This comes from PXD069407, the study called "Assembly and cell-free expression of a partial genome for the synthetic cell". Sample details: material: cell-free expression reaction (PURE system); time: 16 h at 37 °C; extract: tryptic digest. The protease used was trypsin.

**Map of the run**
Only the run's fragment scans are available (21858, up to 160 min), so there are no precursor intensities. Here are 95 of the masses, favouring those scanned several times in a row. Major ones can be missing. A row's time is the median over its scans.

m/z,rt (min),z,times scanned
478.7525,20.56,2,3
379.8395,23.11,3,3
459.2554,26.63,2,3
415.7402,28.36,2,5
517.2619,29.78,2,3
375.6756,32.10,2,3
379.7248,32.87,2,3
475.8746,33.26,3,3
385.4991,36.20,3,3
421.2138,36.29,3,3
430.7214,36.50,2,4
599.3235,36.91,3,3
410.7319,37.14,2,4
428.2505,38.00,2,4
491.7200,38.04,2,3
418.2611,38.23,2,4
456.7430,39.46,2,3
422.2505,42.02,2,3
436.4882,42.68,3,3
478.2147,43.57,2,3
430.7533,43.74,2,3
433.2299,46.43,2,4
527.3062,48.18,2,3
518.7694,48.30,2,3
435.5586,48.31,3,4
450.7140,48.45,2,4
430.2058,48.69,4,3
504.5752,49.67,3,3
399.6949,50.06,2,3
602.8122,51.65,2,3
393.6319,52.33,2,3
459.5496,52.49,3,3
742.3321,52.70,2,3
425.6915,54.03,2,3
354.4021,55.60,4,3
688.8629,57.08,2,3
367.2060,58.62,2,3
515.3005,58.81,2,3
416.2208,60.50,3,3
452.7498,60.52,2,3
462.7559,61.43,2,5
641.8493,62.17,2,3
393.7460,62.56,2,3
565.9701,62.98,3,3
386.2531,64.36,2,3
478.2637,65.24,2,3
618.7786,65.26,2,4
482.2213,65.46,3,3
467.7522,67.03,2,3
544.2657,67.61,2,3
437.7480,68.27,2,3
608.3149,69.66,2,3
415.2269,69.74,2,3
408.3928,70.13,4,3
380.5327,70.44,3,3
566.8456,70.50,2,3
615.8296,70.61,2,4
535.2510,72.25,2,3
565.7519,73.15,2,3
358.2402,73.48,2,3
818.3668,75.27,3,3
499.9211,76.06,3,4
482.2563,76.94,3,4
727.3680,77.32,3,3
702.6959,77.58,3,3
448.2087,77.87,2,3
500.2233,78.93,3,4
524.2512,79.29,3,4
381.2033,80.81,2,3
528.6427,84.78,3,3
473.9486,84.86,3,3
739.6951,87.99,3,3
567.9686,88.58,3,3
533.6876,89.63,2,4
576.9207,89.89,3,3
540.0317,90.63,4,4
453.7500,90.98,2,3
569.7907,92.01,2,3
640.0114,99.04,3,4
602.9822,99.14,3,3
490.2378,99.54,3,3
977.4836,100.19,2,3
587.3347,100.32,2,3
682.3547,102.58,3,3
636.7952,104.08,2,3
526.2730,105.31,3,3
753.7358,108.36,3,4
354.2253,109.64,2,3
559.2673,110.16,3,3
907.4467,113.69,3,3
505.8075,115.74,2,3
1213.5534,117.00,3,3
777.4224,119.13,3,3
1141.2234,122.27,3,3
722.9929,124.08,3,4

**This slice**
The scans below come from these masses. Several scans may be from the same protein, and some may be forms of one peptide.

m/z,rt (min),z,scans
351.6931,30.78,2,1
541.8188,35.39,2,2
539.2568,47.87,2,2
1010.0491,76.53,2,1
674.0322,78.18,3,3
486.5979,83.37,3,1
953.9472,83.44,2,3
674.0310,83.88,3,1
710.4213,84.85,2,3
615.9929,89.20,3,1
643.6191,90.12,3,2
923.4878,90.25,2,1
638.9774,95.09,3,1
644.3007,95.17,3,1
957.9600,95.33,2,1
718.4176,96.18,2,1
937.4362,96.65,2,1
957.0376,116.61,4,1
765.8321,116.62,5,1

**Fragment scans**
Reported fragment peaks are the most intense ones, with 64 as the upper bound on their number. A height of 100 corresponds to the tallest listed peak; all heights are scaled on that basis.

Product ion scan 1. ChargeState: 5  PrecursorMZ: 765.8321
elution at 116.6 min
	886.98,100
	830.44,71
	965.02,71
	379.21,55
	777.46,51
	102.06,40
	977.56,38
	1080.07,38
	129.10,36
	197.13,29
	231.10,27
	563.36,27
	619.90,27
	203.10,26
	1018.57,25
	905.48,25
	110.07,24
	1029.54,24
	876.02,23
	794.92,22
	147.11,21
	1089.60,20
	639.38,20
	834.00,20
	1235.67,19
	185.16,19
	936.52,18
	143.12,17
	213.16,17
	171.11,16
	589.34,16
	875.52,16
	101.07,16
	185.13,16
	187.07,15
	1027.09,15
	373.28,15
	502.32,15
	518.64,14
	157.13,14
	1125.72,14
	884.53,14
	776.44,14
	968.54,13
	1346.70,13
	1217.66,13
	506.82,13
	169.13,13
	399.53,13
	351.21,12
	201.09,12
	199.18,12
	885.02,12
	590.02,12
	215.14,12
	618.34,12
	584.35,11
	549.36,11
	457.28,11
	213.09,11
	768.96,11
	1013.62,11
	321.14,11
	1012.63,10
Assignment: GLAHPLKPVVLLGSNGLTEGVLAEIEQALEHHELIK
Assignment confidence: 0.99
Could also be: -
From: RNA-binding protein YhbY (yhbY, P0AGK6, Escherichia coli)
What each peak is:
mz,ion
101.07,imm Q
102.06,imm E
110.07,imm H
129.10,y1-H2O
143.12,a2
147.11,y1
157.13,int LA-CO
169.13,int PV-CO
171.11,b2
185.13,int LA
185.16,int VL-CO
187.07,int EG
197.13,int PV
201.09,int AE
203.10,int TE-CO
213.09,int TE-H2O
213.16,int VL
215.14,int LT
231.10,int TE
351.21,a4
373.28,y3
379.21,b4
457.28,b9²⁺
502.32,y4
506.82,b10²⁺
518.64,b16³⁺
563.36,b11²⁺
589.34,b6
590.02,b18³⁺
619.90,b12²⁺
639.38,y5
776.44,y6
777.46,b16²⁺
794.92,y13²⁺
830.44,y14²⁺
834.00,b17²⁺
875.52,b18-H2O²⁺
876.02,b18-NH3²⁺
884.53,b18²⁺
886.98,y15²⁺
905.48,y7
936.52,y16²⁺
965.02,y17²⁺
968.54,b20-H2O²⁺
977.56,b20²⁺
1012.63,b10
1018.57,y8
1027.09,b21²⁺
1029.54,y18²⁺
1080.07,y19²⁺
1089.60,y9
1125.72,b11
1217.66,y10
1346.70,y11

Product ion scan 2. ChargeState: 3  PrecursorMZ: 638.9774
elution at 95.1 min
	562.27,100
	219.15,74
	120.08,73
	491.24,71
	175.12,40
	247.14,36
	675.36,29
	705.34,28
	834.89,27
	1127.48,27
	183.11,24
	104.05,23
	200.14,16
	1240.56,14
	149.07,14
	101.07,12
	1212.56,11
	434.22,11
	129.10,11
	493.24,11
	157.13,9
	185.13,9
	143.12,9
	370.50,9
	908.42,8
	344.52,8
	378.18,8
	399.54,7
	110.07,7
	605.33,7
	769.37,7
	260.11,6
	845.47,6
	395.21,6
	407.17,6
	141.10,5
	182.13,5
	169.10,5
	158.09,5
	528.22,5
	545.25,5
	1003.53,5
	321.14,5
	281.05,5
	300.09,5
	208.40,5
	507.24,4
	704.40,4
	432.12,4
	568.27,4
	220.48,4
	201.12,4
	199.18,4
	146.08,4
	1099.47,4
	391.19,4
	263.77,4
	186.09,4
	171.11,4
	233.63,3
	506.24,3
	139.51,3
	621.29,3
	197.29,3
Assignment: VFMQPASEGTGIIAGGAMR and a sodium ion in place of a proton (+21.982 Da), position not fixed by the fragments
Assignment confidence: 0.90
Could also be: -
From: Small ribosomal subunit protein uS5 (rpsE, P0A7W3, Escherichia coli)
What each peak is:
mz,ion
101.07,imm Q
104.05,imm M
120.08,imm F
141.10,int PA-CO
143.12,int GI-CO
157.13,int IA-CO
158.09,y1-NH3
169.10,int PA
171.11,int GI
175.12,y1
185.13,int IA
186.09,int AGG
219.15,a2
247.14,b2
260.11,int MQ
378.18,b3
407.17,int FMQ
434.22,y4
491.24,y5
506.24,b4
545.25,y6-NH3
562.27,y6
621.29,y13²⁺
675.36,y7
705.34,y15²⁺
769.37,y16²⁺
834.89,y17²⁺
845.47,y9
908.42,y18²⁺
1003.53,y11
1127.48,b11
1212.56,a12
1240.56,b12

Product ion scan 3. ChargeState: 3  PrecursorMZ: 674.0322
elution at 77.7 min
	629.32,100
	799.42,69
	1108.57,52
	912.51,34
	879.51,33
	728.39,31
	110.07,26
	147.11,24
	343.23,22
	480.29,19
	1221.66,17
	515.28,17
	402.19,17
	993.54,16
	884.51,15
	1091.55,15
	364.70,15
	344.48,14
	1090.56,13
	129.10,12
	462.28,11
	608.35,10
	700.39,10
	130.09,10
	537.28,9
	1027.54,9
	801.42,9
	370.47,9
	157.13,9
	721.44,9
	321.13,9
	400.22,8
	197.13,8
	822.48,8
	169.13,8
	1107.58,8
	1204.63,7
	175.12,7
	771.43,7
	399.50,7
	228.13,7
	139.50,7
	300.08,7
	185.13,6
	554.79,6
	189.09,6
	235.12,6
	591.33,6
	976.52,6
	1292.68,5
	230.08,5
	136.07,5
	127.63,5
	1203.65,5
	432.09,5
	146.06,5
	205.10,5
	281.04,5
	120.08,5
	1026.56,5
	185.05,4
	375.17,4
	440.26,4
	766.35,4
Assignment: RNMINVALN(deam)NGTLQHPVK
Assignment confidence: 0.70
Could also be: RNMINVALNN(deam)GTLQHPVK, probability 0.25
Same sequence; the site is what is uncertain.
From: Small ribosomal subunit protein uS5 (rpsE, P0A7W3, Escherichia coli)
What each peak is, taking the likeliest candidate:
mz,ion
110.07,imm H
129.10,y1-H2O
130.09,y1-NH3
147.11,y1
157.13,int AL-CO
169.13,int PV-CO
185.13,int AL
197.13,int PV
228.13,int IN
230.08,int N(deam)N
235.12,int HP
343.23,y3
364.70,b6²⁺
400.22,b7²⁺
402.19,b3
440.26,y8²⁺
462.28,y4-H2O
480.29,y4
515.28,b4
554.79,y10²⁺
591.33,y5-NH3
608.35,y5
629.32,b5
700.39,a6
721.44,y6
728.39,b6
771.43,a7
799.42,b7
822.48,y7
879.51,y8
884.51,a8
912.51,b8
976.52,y9-NH3
993.54,y9
1027.54,b9
1090.56,y10-H2O
1091.55,y10-NH3
1108.57,y10
1203.65,y11-H2O
1204.63,y11-NH3
1221.66,y11

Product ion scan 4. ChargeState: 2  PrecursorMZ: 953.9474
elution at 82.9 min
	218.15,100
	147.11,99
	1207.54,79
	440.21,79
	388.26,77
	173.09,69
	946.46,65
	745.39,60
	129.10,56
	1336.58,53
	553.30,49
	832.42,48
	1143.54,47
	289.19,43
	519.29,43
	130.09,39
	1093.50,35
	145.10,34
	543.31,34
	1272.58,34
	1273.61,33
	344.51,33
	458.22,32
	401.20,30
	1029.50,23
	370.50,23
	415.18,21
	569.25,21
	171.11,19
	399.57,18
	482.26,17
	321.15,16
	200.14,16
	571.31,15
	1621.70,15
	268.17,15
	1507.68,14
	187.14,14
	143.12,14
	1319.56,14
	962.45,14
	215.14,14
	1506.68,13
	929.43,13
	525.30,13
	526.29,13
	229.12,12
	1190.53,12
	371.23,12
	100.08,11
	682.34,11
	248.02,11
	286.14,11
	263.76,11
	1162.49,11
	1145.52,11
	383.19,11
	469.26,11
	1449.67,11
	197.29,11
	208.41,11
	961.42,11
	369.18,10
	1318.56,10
Assignment: ATIDGLENM(ox)NSPEMVAAK
Assignment confidence: 0.99
Could also be: -
From: Small ribosomal subunit protein uS5 (rpsE, P0A7W3, Escherichia coli)
What each peak is:
mz,ion
129.10,y1-H2O
130.09,y1-NH3
143.12,int GL-CO
145.10,a2
147.11,y1
171.11,int GL
173.09,b2
187.14,int TI-CO
200.14,y2-H2O
215.14,int TI
218.15,y2
229.12,int ID
268.17,b3-H2O
286.14,int IDG
289.19,y3
371.23,y4-NH3
383.19,b4-H2O
388.26,y4
401.20,b4
415.18,int DGLE
440.21,b5-H2O
458.22,b5
519.29,y5
543.31,a6
553.30,b6-H2O
571.31,b6
682.34,b7-H2O
745.39,y7
832.42,y8
929.43,y9-NH3
946.46,y9
961.42,b9
1029.50,y10-CH4SO
1093.50,y10
1143.54,y11-CH4SO
1162.49,b11
1190.53,y11-NH3
1207.54,y11
1272.58,y12-CH4SO
1318.56,y12-H2O
1319.56,y12-NH3
1336.58,y12
1449.67,y13
1506.68,y14
1507.68,y14 M+1
1621.70,y15

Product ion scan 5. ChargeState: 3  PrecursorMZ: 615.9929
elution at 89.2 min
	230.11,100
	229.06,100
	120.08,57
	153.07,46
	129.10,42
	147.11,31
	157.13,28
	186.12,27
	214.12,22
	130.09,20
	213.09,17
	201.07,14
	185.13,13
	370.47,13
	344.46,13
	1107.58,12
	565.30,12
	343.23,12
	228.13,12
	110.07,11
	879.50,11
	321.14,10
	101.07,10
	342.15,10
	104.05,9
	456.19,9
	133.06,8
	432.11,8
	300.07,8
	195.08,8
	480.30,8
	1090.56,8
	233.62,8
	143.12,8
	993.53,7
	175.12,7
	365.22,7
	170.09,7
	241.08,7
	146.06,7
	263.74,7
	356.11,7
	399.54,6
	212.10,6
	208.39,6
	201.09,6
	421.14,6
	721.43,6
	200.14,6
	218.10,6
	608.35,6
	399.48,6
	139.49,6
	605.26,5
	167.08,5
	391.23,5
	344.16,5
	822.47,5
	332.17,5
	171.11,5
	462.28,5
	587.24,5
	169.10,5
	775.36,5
Assignment: N(-nh3)MINVALNNGTLQHPVK
Assignment confidence: 0.70
Could also be: -
From: Small ribosomal subunit protein uS5 (rpsE, P0A7W3, Escherichia coli), if the peptide is right
What each peak is:
mz,ion
101.07,imm Q
104.05,imm M
110.07,imm H
129.10,y1-H2O
130.09,y1-NH3
147.11,y1
201.07,a2
229.06,b2
342.15,b3
343.23,y3
456.19,b4
462.28,y4-H2O
480.30,y4
608.35,y5
721.43,y6
822.47,y7
879.50,y8
993.53,y9
1090.56,y10-NH3
1107.58,y10

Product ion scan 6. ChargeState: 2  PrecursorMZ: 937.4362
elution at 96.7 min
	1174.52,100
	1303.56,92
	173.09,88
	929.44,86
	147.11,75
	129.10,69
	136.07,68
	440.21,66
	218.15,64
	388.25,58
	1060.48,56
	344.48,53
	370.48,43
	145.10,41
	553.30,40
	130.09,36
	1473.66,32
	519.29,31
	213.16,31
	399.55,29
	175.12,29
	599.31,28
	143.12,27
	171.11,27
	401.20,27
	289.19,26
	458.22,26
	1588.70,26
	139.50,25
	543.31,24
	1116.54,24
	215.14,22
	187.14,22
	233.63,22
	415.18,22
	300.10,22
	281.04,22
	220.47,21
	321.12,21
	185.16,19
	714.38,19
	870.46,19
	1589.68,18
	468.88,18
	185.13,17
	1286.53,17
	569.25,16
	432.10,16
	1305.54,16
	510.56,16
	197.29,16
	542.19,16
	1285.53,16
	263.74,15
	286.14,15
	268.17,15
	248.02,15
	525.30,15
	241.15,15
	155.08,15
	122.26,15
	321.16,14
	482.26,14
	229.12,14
Against scan 4, the neutral mass is about 33.02 Da lighter. Recurring here: scan 4's b2, b4, b5, y1, y2, y3, y4 and y5. Shifted by that mass: scan 4's y10 to 1060.48, y11 to 1174.52, y12 to 1303.56, y14 to 1473.66, y15 to 1588.70.
Assignment: ATIDGLENMN(-nh3)SPEMVAAK
Assignment confidence: 0.70
Could also be: -
From: Small ribosomal subunit protein uS5 (rpsE, P0A7W3, Escherichia coli), if the peptide is right
What each peak is:
mz,ion
129.10,y1-H2O
130.09,y1-NH3
143.12,int GL-CO
145.10,a2
147.11,y1
155.08,b2-H2O
171.11,int GL
173.09,b2
187.14,int TI-CO
215.14,int TI
218.15,y2
229.12,int ID
268.17,b3-H2O
286.14,int IDG
289.19,y3
388.25,y4
401.20,b4
415.18,int DGLE
440.21,b5-H2O
458.22,b5
519.29,y5
553.30,b6-H2O
929.44,y9
1060.48,y10
1174.52,y11
1286.53,y12-NH3
1303.56,y12
1473.66,y14
1588.70,y15

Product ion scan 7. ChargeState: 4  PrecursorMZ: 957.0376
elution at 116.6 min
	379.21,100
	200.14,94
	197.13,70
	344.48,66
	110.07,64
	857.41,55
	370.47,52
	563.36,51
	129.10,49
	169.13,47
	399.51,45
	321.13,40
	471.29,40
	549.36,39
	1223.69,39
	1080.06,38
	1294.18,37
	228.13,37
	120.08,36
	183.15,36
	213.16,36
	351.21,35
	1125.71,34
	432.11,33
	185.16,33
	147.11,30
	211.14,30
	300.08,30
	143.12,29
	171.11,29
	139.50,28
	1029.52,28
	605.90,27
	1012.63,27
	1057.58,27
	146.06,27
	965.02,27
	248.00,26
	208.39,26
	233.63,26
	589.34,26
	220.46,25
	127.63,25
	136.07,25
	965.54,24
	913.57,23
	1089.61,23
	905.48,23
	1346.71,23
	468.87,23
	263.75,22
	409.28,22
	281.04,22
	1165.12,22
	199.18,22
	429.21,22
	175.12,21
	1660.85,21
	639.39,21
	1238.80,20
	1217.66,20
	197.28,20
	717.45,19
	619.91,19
The same neutral mass as scan 1, at another charge and at about the same time. Shared peaks include scan 1's y1, y5, y7, y9, y10, y11, y17²⁺ and y19²⁺.
Assignment: GLAHPLKPVVLLGSNGLTEGVLAEIEQALEHHELIK
Assignment confidence: 0.90
Could also be: -
From: RNA-binding protein YhbY (yhbY, P0AGK6, Escherichia coli)
What each peak is:
mz,ion
110.07,imm H
129.10,y1-H2O
143.12,a2
147.11,y1
171.11,b2
351.21,a4
379.21,b4
409.28,int PVVL
563.36,b11²⁺
589.34,b6
619.91,b12²⁺
639.39,y5
717.45,b7
905.48,y7
913.57,b9
965.02,y17²⁺
1012.63,b10
1080.06,y19²⁺
1089.61,y9
1125.71,b11
1165.12,y21²⁺
1217.66,y10
1238.80,b12
1294.18,y24²⁺
1346.71,y11

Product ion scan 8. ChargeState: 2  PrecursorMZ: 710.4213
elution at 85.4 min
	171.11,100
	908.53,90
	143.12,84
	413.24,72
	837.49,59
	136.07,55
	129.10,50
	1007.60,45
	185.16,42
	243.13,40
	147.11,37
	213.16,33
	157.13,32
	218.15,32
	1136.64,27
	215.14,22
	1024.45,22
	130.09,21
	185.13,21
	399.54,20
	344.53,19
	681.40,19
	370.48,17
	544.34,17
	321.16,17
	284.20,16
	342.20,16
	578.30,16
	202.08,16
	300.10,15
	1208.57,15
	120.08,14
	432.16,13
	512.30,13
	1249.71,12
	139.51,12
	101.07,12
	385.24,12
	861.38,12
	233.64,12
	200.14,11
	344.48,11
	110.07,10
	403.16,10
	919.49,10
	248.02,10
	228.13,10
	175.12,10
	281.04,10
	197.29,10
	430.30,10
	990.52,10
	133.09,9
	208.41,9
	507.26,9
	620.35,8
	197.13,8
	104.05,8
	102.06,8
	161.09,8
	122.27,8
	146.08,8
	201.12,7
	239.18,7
Assignment: AVLEVAGVHNVLAK
Assignment confidence: 0.99
Could also be: -
From: Small ribosomal subunit protein uS5 (rpsE, P0A7W3, Escherichia coli)
What each peak is:
mz,ion
102.06,imm E
110.07,imm H
129.10,y1-H2O
130.09,y1-NH3
143.12,a2
147.11,y1
157.13,int LA-CO
171.11,b2
185.13,int LA
185.16,int VL-CO
200.14,y2-H2O
201.12,y2-NH3
213.16,int VL
215.14,int LE-CO
218.15,y2
228.13,int VAG
243.13,int LE
284.20,b3
342.20,int VLE
385.24,a4
413.24,b4
430.30,y4
512.30,b5
544.34,y5
681.40,y6
837.49,y8
908.53,y9
990.52,b10
1007.60,y10
1136.64,y11
1249.71,y12

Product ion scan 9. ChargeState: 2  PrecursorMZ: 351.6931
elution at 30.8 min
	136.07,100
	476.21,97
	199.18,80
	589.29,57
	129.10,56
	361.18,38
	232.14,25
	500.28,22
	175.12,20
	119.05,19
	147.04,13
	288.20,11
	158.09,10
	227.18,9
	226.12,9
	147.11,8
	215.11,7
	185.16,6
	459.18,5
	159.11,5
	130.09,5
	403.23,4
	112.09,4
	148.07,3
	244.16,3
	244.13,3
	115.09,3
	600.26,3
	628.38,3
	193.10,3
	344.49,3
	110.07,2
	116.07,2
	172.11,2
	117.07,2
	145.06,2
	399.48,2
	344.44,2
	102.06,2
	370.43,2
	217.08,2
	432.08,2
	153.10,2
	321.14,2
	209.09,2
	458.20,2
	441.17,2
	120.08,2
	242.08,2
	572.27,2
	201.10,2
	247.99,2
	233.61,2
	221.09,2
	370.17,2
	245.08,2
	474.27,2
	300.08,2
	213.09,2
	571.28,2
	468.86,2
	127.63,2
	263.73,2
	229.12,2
Assignment: unknown

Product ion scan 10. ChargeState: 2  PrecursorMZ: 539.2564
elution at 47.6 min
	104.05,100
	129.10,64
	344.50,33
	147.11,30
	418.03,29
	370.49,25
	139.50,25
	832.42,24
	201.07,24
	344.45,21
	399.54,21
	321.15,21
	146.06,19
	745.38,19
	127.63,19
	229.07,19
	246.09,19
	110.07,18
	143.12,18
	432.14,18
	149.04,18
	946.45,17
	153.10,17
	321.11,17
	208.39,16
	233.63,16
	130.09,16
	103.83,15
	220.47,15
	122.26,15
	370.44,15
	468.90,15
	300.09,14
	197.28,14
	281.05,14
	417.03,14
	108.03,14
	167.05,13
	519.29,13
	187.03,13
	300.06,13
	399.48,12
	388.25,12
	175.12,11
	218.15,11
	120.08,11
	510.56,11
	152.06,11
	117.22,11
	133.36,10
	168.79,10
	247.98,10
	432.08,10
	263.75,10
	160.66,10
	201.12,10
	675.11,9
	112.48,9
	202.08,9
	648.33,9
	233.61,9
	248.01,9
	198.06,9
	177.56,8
Relative to scan 4, this peptide measures about 829.38 Da lighter. The peaks in common include that scan's y1, y2, y4, y5, y7, y8 and y9.
Assignment: MNSPEMVAAK
Assignment confidence: 0.99
Could also be: -
From: Small ribosomal subunit protein uS5 (rpsE, P0A7W3, Escherichia coli)
What each peak is:
mz,ion
104.05,imm M
129.10,y1-H2O
130.09,y1-NH3
147.11,y1
201.12,y2-NH3
218.15,y2
229.07,b2-NH3
246.09,b2
388.25,y4
519.29,y5
648.33,y6
745.38,y7
832.42,y8
946.45,y9

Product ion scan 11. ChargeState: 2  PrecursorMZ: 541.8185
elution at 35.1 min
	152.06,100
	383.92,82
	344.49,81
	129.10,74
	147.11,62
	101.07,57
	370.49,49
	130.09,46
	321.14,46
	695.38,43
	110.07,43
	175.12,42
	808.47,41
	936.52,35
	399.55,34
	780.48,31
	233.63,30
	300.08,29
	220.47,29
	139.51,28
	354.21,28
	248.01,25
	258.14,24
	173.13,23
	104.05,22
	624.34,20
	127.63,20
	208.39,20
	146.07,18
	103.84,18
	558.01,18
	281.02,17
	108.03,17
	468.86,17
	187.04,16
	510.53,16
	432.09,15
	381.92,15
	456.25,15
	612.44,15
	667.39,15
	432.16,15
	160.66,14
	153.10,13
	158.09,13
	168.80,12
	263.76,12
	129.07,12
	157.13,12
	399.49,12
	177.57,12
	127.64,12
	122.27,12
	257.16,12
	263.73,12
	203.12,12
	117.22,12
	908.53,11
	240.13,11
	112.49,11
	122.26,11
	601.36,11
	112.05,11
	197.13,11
Assignment: AREVPAAIQK
Assignment confidence: 0.99
Could also be: -
From: Small ribosomal subunit protein uS5 (rpsE, P0A7W3, Escherichia coli)
What each peak is:
mz,ion
101.07,imm Q
129.10,y1-H2O
130.09,y1-NH3
147.11,y1
257.16,y2-H2O
258.14,y2-NH3
456.25,b4
624.34,b6
667.39,a7
695.38,b7
808.47,b8
908.53,a9
936.52,b9

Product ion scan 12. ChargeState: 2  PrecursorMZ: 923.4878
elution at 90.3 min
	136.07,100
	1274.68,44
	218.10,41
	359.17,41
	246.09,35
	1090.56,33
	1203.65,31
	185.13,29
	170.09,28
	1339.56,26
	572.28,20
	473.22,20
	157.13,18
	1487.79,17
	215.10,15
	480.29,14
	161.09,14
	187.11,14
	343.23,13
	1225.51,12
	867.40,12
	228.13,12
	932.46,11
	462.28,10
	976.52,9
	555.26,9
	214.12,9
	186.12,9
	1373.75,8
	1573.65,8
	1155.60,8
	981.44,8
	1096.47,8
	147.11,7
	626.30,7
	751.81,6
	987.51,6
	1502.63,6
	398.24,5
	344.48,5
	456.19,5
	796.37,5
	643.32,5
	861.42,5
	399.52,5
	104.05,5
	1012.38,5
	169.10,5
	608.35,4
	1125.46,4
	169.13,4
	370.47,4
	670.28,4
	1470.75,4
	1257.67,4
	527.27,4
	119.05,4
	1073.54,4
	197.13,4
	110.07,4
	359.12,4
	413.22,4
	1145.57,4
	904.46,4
Assignment: NMINVALNN(-nh3)GTLQHPVK
Assignment confidence: 0.50
Could also be: NMINVALN(-nh3)NGTLQHPVK, probability 0.20
Same sequence; the site is what is uncertain.
From: Small ribosomal subunit protein uS5 (rpsE, P0A7W3, Escherichia coli), if the peptide is right
What each peak is, taking the likeliest candidate:
mz,ion
104.05,imm M
110.07,imm H
147.11,y1
157.13,int AL-CO
169.13,int PV-CO
185.13,int AL
186.12,int NV-CO
197.13,int PV
214.12,int NV
218.10,a2
228.13,int IN
246.09,b2
343.23,y3
359.17,b3
398.24,int INVA
456.19,b4-NH3
462.28,y4-H2O
473.22,b4
480.29,y4
555.26,b5-NH3
572.28,b5
608.35,y5
626.30,b6-NH3
643.32,b6
976.52,y9
1073.54,y10-NH3
1090.56,y10
1203.65,y11
1257.67,y12-NH3
1274.68,y12
1373.75,y13
1487.79,y14

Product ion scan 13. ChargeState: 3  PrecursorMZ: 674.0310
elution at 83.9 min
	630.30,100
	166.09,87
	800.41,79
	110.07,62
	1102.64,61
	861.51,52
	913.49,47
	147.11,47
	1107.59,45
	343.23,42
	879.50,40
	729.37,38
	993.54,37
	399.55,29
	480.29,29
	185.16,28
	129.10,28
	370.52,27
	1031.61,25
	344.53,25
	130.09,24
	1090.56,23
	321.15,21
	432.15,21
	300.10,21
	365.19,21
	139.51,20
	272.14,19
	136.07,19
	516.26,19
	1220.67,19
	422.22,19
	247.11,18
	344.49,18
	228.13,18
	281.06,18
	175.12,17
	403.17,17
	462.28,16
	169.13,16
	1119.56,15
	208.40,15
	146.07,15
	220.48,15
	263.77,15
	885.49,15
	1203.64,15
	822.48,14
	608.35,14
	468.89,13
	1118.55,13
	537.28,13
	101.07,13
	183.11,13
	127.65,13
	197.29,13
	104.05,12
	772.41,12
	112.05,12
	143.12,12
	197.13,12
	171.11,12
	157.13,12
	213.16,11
Assignment: RN(deam)MINVALNNGTLQHPVK
Assignment confidence: 0.99
Could also be: -
From: Small ribosomal subunit protein uS5 (rpsE, P0A7W3, Escherichia coli)
What each peak is:
mz,ion
101.07,imm Q
104.05,imm M
110.07,imm H
129.10,y1-H2O
130.09,y1-NH3
143.12,int VA-CO
147.11,y1
169.13,int PV-CO
171.11,int VA
197.13,int PV
228.13,int IN
272.14,b2
343.23,y3
365.19,b6²⁺
403.17,b3
462.28,y4-H2O
480.29,y4
516.26,b4
608.35,y5
630.30,b5
729.37,b6
772.41,a7
800.41,b7
822.48,y7
879.50,y8
885.49,a8
913.49,b8
993.54,y9
1090.56,y10-NH3
1107.59,y10
1203.64,y11-NH3
1220.67,y11

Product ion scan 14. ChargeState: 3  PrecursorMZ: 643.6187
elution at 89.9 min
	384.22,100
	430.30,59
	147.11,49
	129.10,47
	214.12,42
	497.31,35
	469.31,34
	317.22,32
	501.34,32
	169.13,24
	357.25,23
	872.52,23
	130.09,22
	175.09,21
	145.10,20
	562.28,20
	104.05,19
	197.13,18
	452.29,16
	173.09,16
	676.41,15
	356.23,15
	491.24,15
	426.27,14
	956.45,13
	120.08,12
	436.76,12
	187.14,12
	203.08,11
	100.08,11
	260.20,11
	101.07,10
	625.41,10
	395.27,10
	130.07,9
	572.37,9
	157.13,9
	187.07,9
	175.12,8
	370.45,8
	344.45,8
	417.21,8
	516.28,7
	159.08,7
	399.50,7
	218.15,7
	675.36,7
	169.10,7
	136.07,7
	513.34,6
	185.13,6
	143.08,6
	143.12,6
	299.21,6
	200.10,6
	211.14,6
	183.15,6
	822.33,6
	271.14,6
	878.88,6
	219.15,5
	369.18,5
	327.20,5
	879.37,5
Assignment: ATIDGLENMNSPEMVAAK + a calcium ion in place of two protons (+37.947 Da) (site open)
Assignment confidence: 0.40
Could also be: -
From: Small ribosomal subunit protein uS5 (rpsE, P0A7W3, Escherichia coli), if the peptide is right
What each peak is:
mz,ion
104.05,imm M
129.10,y1-H2O
130.09,y1-NH3
145.10,y3²⁺
147.11,y1
173.09,b2
218.15,y2
822.33,y15²⁺
878.88,y16²⁺

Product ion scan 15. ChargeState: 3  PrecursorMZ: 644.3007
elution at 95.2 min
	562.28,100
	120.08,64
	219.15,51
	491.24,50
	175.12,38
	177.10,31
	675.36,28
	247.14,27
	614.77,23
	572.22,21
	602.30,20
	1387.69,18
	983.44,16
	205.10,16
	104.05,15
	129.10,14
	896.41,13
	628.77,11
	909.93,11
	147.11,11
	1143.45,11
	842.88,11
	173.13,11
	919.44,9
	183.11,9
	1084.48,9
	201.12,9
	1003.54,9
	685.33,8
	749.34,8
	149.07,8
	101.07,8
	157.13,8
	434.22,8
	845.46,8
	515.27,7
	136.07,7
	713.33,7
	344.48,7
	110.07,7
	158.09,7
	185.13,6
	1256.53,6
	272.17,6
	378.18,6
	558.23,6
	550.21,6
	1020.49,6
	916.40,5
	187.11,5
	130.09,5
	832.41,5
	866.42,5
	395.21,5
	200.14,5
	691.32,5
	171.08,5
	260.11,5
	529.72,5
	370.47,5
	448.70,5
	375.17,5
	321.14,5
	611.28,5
Compared with scan 2, this peptide measures about 15.97 Da heavier. The peaks in common include scan 2's b3, y1, y4, y5, y6, y7, y9 and y11. Moved by the same mass, divided by the ion's charge: scan 2's b11 to 1143.45, b12 to 1256.53, y15²⁺ to 713.33, y17²⁺ to 842.88, y18²⁺ to 916.40.
Assignment: VFMQPASEGTGIIAGGAMR plus a calcium ion in place of two protons (+37.947 Da), site not determined
Assignment confidence: 0.90
Could also be: -
From: Small ribosomal subunit protein uS5 (rpsE, P0A7W3, Escherichia coli)
What each peak is:
mz,ion
101.07,imm Q
104.05,imm M
120.08,imm F
157.13,int IA-CO
158.09,y1-NH3
175.12,y1
185.13,int IA
219.15,a2
247.14,b2
260.11,int MQ
378.18,b3
434.22,y4
491.24,y5
562.28,y6
611.28,y18³⁺
675.36,y7
713.33,y15²⁺
842.88,y17²⁺
845.46,y9
916.40,y18²⁺
1003.54,y11
1143.45,b11
1256.53,b12

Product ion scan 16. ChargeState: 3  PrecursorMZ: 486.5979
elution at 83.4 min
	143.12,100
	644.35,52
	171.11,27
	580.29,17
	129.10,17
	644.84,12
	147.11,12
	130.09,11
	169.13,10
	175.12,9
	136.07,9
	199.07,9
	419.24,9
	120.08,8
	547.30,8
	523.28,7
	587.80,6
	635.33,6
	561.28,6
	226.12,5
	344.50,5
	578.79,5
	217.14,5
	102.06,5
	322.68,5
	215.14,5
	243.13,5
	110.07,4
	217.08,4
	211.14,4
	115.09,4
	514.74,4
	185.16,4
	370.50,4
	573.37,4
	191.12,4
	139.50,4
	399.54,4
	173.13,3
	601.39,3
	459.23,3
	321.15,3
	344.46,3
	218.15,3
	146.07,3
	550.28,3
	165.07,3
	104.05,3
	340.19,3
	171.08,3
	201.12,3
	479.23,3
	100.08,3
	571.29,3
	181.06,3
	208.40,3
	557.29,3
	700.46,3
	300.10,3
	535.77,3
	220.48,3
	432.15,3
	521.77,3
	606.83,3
Assignment: AVLEVAGVHNVLAK, carrying a calcium ion in place of two protons (+37.947 Da) at an undetermined site
Assignment confidence: 0.35
Could also be: -
From: Small ribosomal subunit protein uS5 (rpsE, P0A7W3, Escherichia coli), if the peptide is right
What each peak is:
mz,ion
110.07,imm H
129.10,y1-H2O
130.09,y1-NH3
143.12,a2
147.11,y1
171.11,b2
201.12,y2-NH3
218.15,y2
419.24,y8²⁺
514.74,b10²⁺
578.79,y11-H2O²⁺
587.80,y11²⁺
635.33,y12-H2O²⁺
644.35,y12²⁺

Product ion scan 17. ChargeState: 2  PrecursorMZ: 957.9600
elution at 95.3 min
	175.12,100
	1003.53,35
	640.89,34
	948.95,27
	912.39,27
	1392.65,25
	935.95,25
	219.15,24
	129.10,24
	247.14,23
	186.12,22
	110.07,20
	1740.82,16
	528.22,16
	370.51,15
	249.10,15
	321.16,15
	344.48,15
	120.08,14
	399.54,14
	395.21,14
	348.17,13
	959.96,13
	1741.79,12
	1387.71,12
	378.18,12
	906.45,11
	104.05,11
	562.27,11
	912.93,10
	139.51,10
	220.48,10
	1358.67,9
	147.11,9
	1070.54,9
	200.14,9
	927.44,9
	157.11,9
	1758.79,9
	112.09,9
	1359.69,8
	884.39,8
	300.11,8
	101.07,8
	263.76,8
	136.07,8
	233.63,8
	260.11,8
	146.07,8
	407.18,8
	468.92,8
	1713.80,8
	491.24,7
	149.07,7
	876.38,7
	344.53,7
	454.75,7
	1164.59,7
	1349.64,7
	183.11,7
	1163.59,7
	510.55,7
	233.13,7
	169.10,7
The same neutral mass and time as scan 2, whose b2, b3, y5, y6 and y11 recur. So this is probably the same peptide, though this scan can't settle it alone.
Assignment: unassigned

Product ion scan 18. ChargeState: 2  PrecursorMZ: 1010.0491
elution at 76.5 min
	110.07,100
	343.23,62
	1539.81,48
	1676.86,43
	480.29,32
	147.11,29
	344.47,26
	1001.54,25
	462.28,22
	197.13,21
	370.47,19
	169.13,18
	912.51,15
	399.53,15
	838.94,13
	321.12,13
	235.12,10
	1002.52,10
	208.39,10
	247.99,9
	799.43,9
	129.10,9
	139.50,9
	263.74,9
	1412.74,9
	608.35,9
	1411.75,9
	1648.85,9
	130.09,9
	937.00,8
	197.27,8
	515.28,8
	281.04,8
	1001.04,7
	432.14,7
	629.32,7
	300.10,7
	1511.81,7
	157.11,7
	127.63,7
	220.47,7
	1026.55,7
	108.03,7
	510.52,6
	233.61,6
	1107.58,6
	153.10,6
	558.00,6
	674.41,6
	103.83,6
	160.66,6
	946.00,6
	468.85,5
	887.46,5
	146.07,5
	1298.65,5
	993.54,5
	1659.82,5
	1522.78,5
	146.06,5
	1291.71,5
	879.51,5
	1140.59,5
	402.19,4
Against scan 13, the neutral mass is about 0.99 Da lighter. Recurring here: scan 13's y1, y3, y4, y5, y8, y9 and y10. Moved by the same mass: that scan's b3 to 402.19, b4 to 515.28, b5 to 629.32, b7 to 799.43, b8 to 912.51.
Assignment: RNMINVALNNGTLQHPVK
Assignment confidence: 0.99
Could also be: -
From: Small ribosomal subunit protein uS5 (rpsE, P0A7W3, Escherichia coli)
What each peak is:
mz,ion
110.07,imm H
129.10,y1-H2O
130.09,y1-NH3
147.11,y1
169.13,int PV-CO
197.13,int PV
235.12,int HP
343.23,y3
402.19,b3
462.28,y4-H2O
480.29,y4
515.28,b4
608.35,y5
629.32,b5
799.43,b7
838.94,b15²⁺
879.51,y8
887.46,b16²⁺
912.51,b8
937.00,b17²⁺
993.54,y9
1001.04,precursor-H2O²⁺
1001.54,precursor-NH3²⁺
1026.55,b9
1107.58,y10
1140.59,b10
1291.71,y12
1298.65,b12
1411.75,b13
1511.81,a14
1522.78,b14-NH3
1539.81,b14
1659.82,b15-NH3
1676.86,b15

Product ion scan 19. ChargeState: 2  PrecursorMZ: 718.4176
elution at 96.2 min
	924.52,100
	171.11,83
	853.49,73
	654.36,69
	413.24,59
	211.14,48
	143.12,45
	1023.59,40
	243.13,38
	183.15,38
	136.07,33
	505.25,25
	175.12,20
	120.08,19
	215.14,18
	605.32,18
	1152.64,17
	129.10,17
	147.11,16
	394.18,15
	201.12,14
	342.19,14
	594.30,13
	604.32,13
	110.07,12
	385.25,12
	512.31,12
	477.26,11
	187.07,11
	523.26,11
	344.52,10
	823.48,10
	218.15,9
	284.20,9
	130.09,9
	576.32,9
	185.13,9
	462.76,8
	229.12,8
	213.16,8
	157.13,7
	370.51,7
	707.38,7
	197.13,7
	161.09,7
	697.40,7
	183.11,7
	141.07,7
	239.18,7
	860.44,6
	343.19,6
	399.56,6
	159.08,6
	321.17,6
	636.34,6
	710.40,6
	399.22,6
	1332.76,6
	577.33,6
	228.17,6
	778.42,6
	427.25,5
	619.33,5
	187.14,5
Against scan 8, the neutral mass is about 15.99 Da heavier. Recurring here: scan 8's b2, b3, b4, b5, y1 and y2. Moved by the same mass: that scan's y6 to 697.40, y8 to 853.49, y9 to 924.52, y10 to 1023.59, y11 to 1152.64.
Assignment: AVLEVAGVH(ox)NVLAK
Assignment confidence: 0.70
Could also be: -
From: Small ribosomal subunit protein uS5 (rpsE, P0A7W3, Escherichia coli), if the peptide is right
What each peak is:
mz,ion
110.07,imm H
129.10,y1-H2O
130.09,y1-NH3
143.12,a2
147.11,y1
157.13,int LA-CO
171.11,b2
185.13,int LA
201.12,y2-NH3
213.16,int VL
215.14,int LE-CO
218.15,y2
229.12,int EV
243.13,int LE
284.20,b3
385.25,a4
413.24,b4
427.25,y8²⁺
462.76,y9²⁺
512.31,b5
697.40,y6
853.49,y8
924.52,y9
1023.59,y10
1152.64,y11

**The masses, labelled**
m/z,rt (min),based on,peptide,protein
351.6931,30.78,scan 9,unknown,-
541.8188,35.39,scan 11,AREVPAAIQK,rpsE
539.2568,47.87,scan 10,MNSPEMVAAK,rpsE
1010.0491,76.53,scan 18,RNMINVALNNGTLQHPVK,rpsE
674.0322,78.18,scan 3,RNMINVALN(deam)NGTLQHPVK (site uncertain),rpsE
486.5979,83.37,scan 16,"AVLEVAGVHNVLAK plus a calcium ion in place of two protons (+37.947 Da), site not determined (only a guess)","rpsE, if the peptide is right"
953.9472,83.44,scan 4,ATIDGLENM(ox)NSPEMVAAK,rpsE
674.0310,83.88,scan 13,RN(deam)MINVALNNGTLQHPVK,rpsE
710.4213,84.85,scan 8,AVLEVAGVHNVLAK,rpsE
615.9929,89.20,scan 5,N(-nh3)MINVALNNGTLQHPVK (uncertain),"rpsE, if the peptide is right"
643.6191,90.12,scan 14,ATIDGLENMNSPEMVAAK with a calcium ion in place of two protons (+37.947 Da) (unlocalised) (only a guess),"rpsE, if the peptide is right"
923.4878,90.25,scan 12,NMINVALNN(-nh3)GTLQHPVK (uncertain),"rpsE, if the peptide is right"
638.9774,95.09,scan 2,VFMQPASEGTGIIAGGAMR with a sodium ion in place of a proton (+21.982 Da); the site is not settled,rpsE
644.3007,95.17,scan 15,VFMQPASEGTGIIAGGAMR + a calcium ion in place of two protons (+37.947 Da) (site open),rpsE
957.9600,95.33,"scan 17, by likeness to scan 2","VFMQPASEGTGIIAGGAMR and a sodium ion in place of a proton (+21.982 Da), position not fixed by the fragments",rpsE
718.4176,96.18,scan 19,AVLEVAGVH(ox)NVLAK (uncertain),"rpsE, if the peptide is right"
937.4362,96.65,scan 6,ATIDGLENMN(-nh3)SPEMVAAK (uncertain),"rpsE, if the peptide is right"
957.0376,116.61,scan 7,GLAHPLKPVVLLGSNGLTEGVLAEIEQALEHHELIK,yhbY
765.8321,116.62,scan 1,GLAHPLKPVVLLGSNGLTEGVLAEIEQALEHHELIK,yhbY

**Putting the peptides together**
- Scans 2, 3, 4, 8, 10, 11, 13, 15 and 18: 6 peptides of Small ribosomal subunit protein uS5 (rpsE, P0A7W3, Escherichia coli). These scans cover residues 53-62, 69-86, 94-126 and 139-156 of its 167 residues. Scans 5, 6, 12, 14, 16 and 19 may belong here too.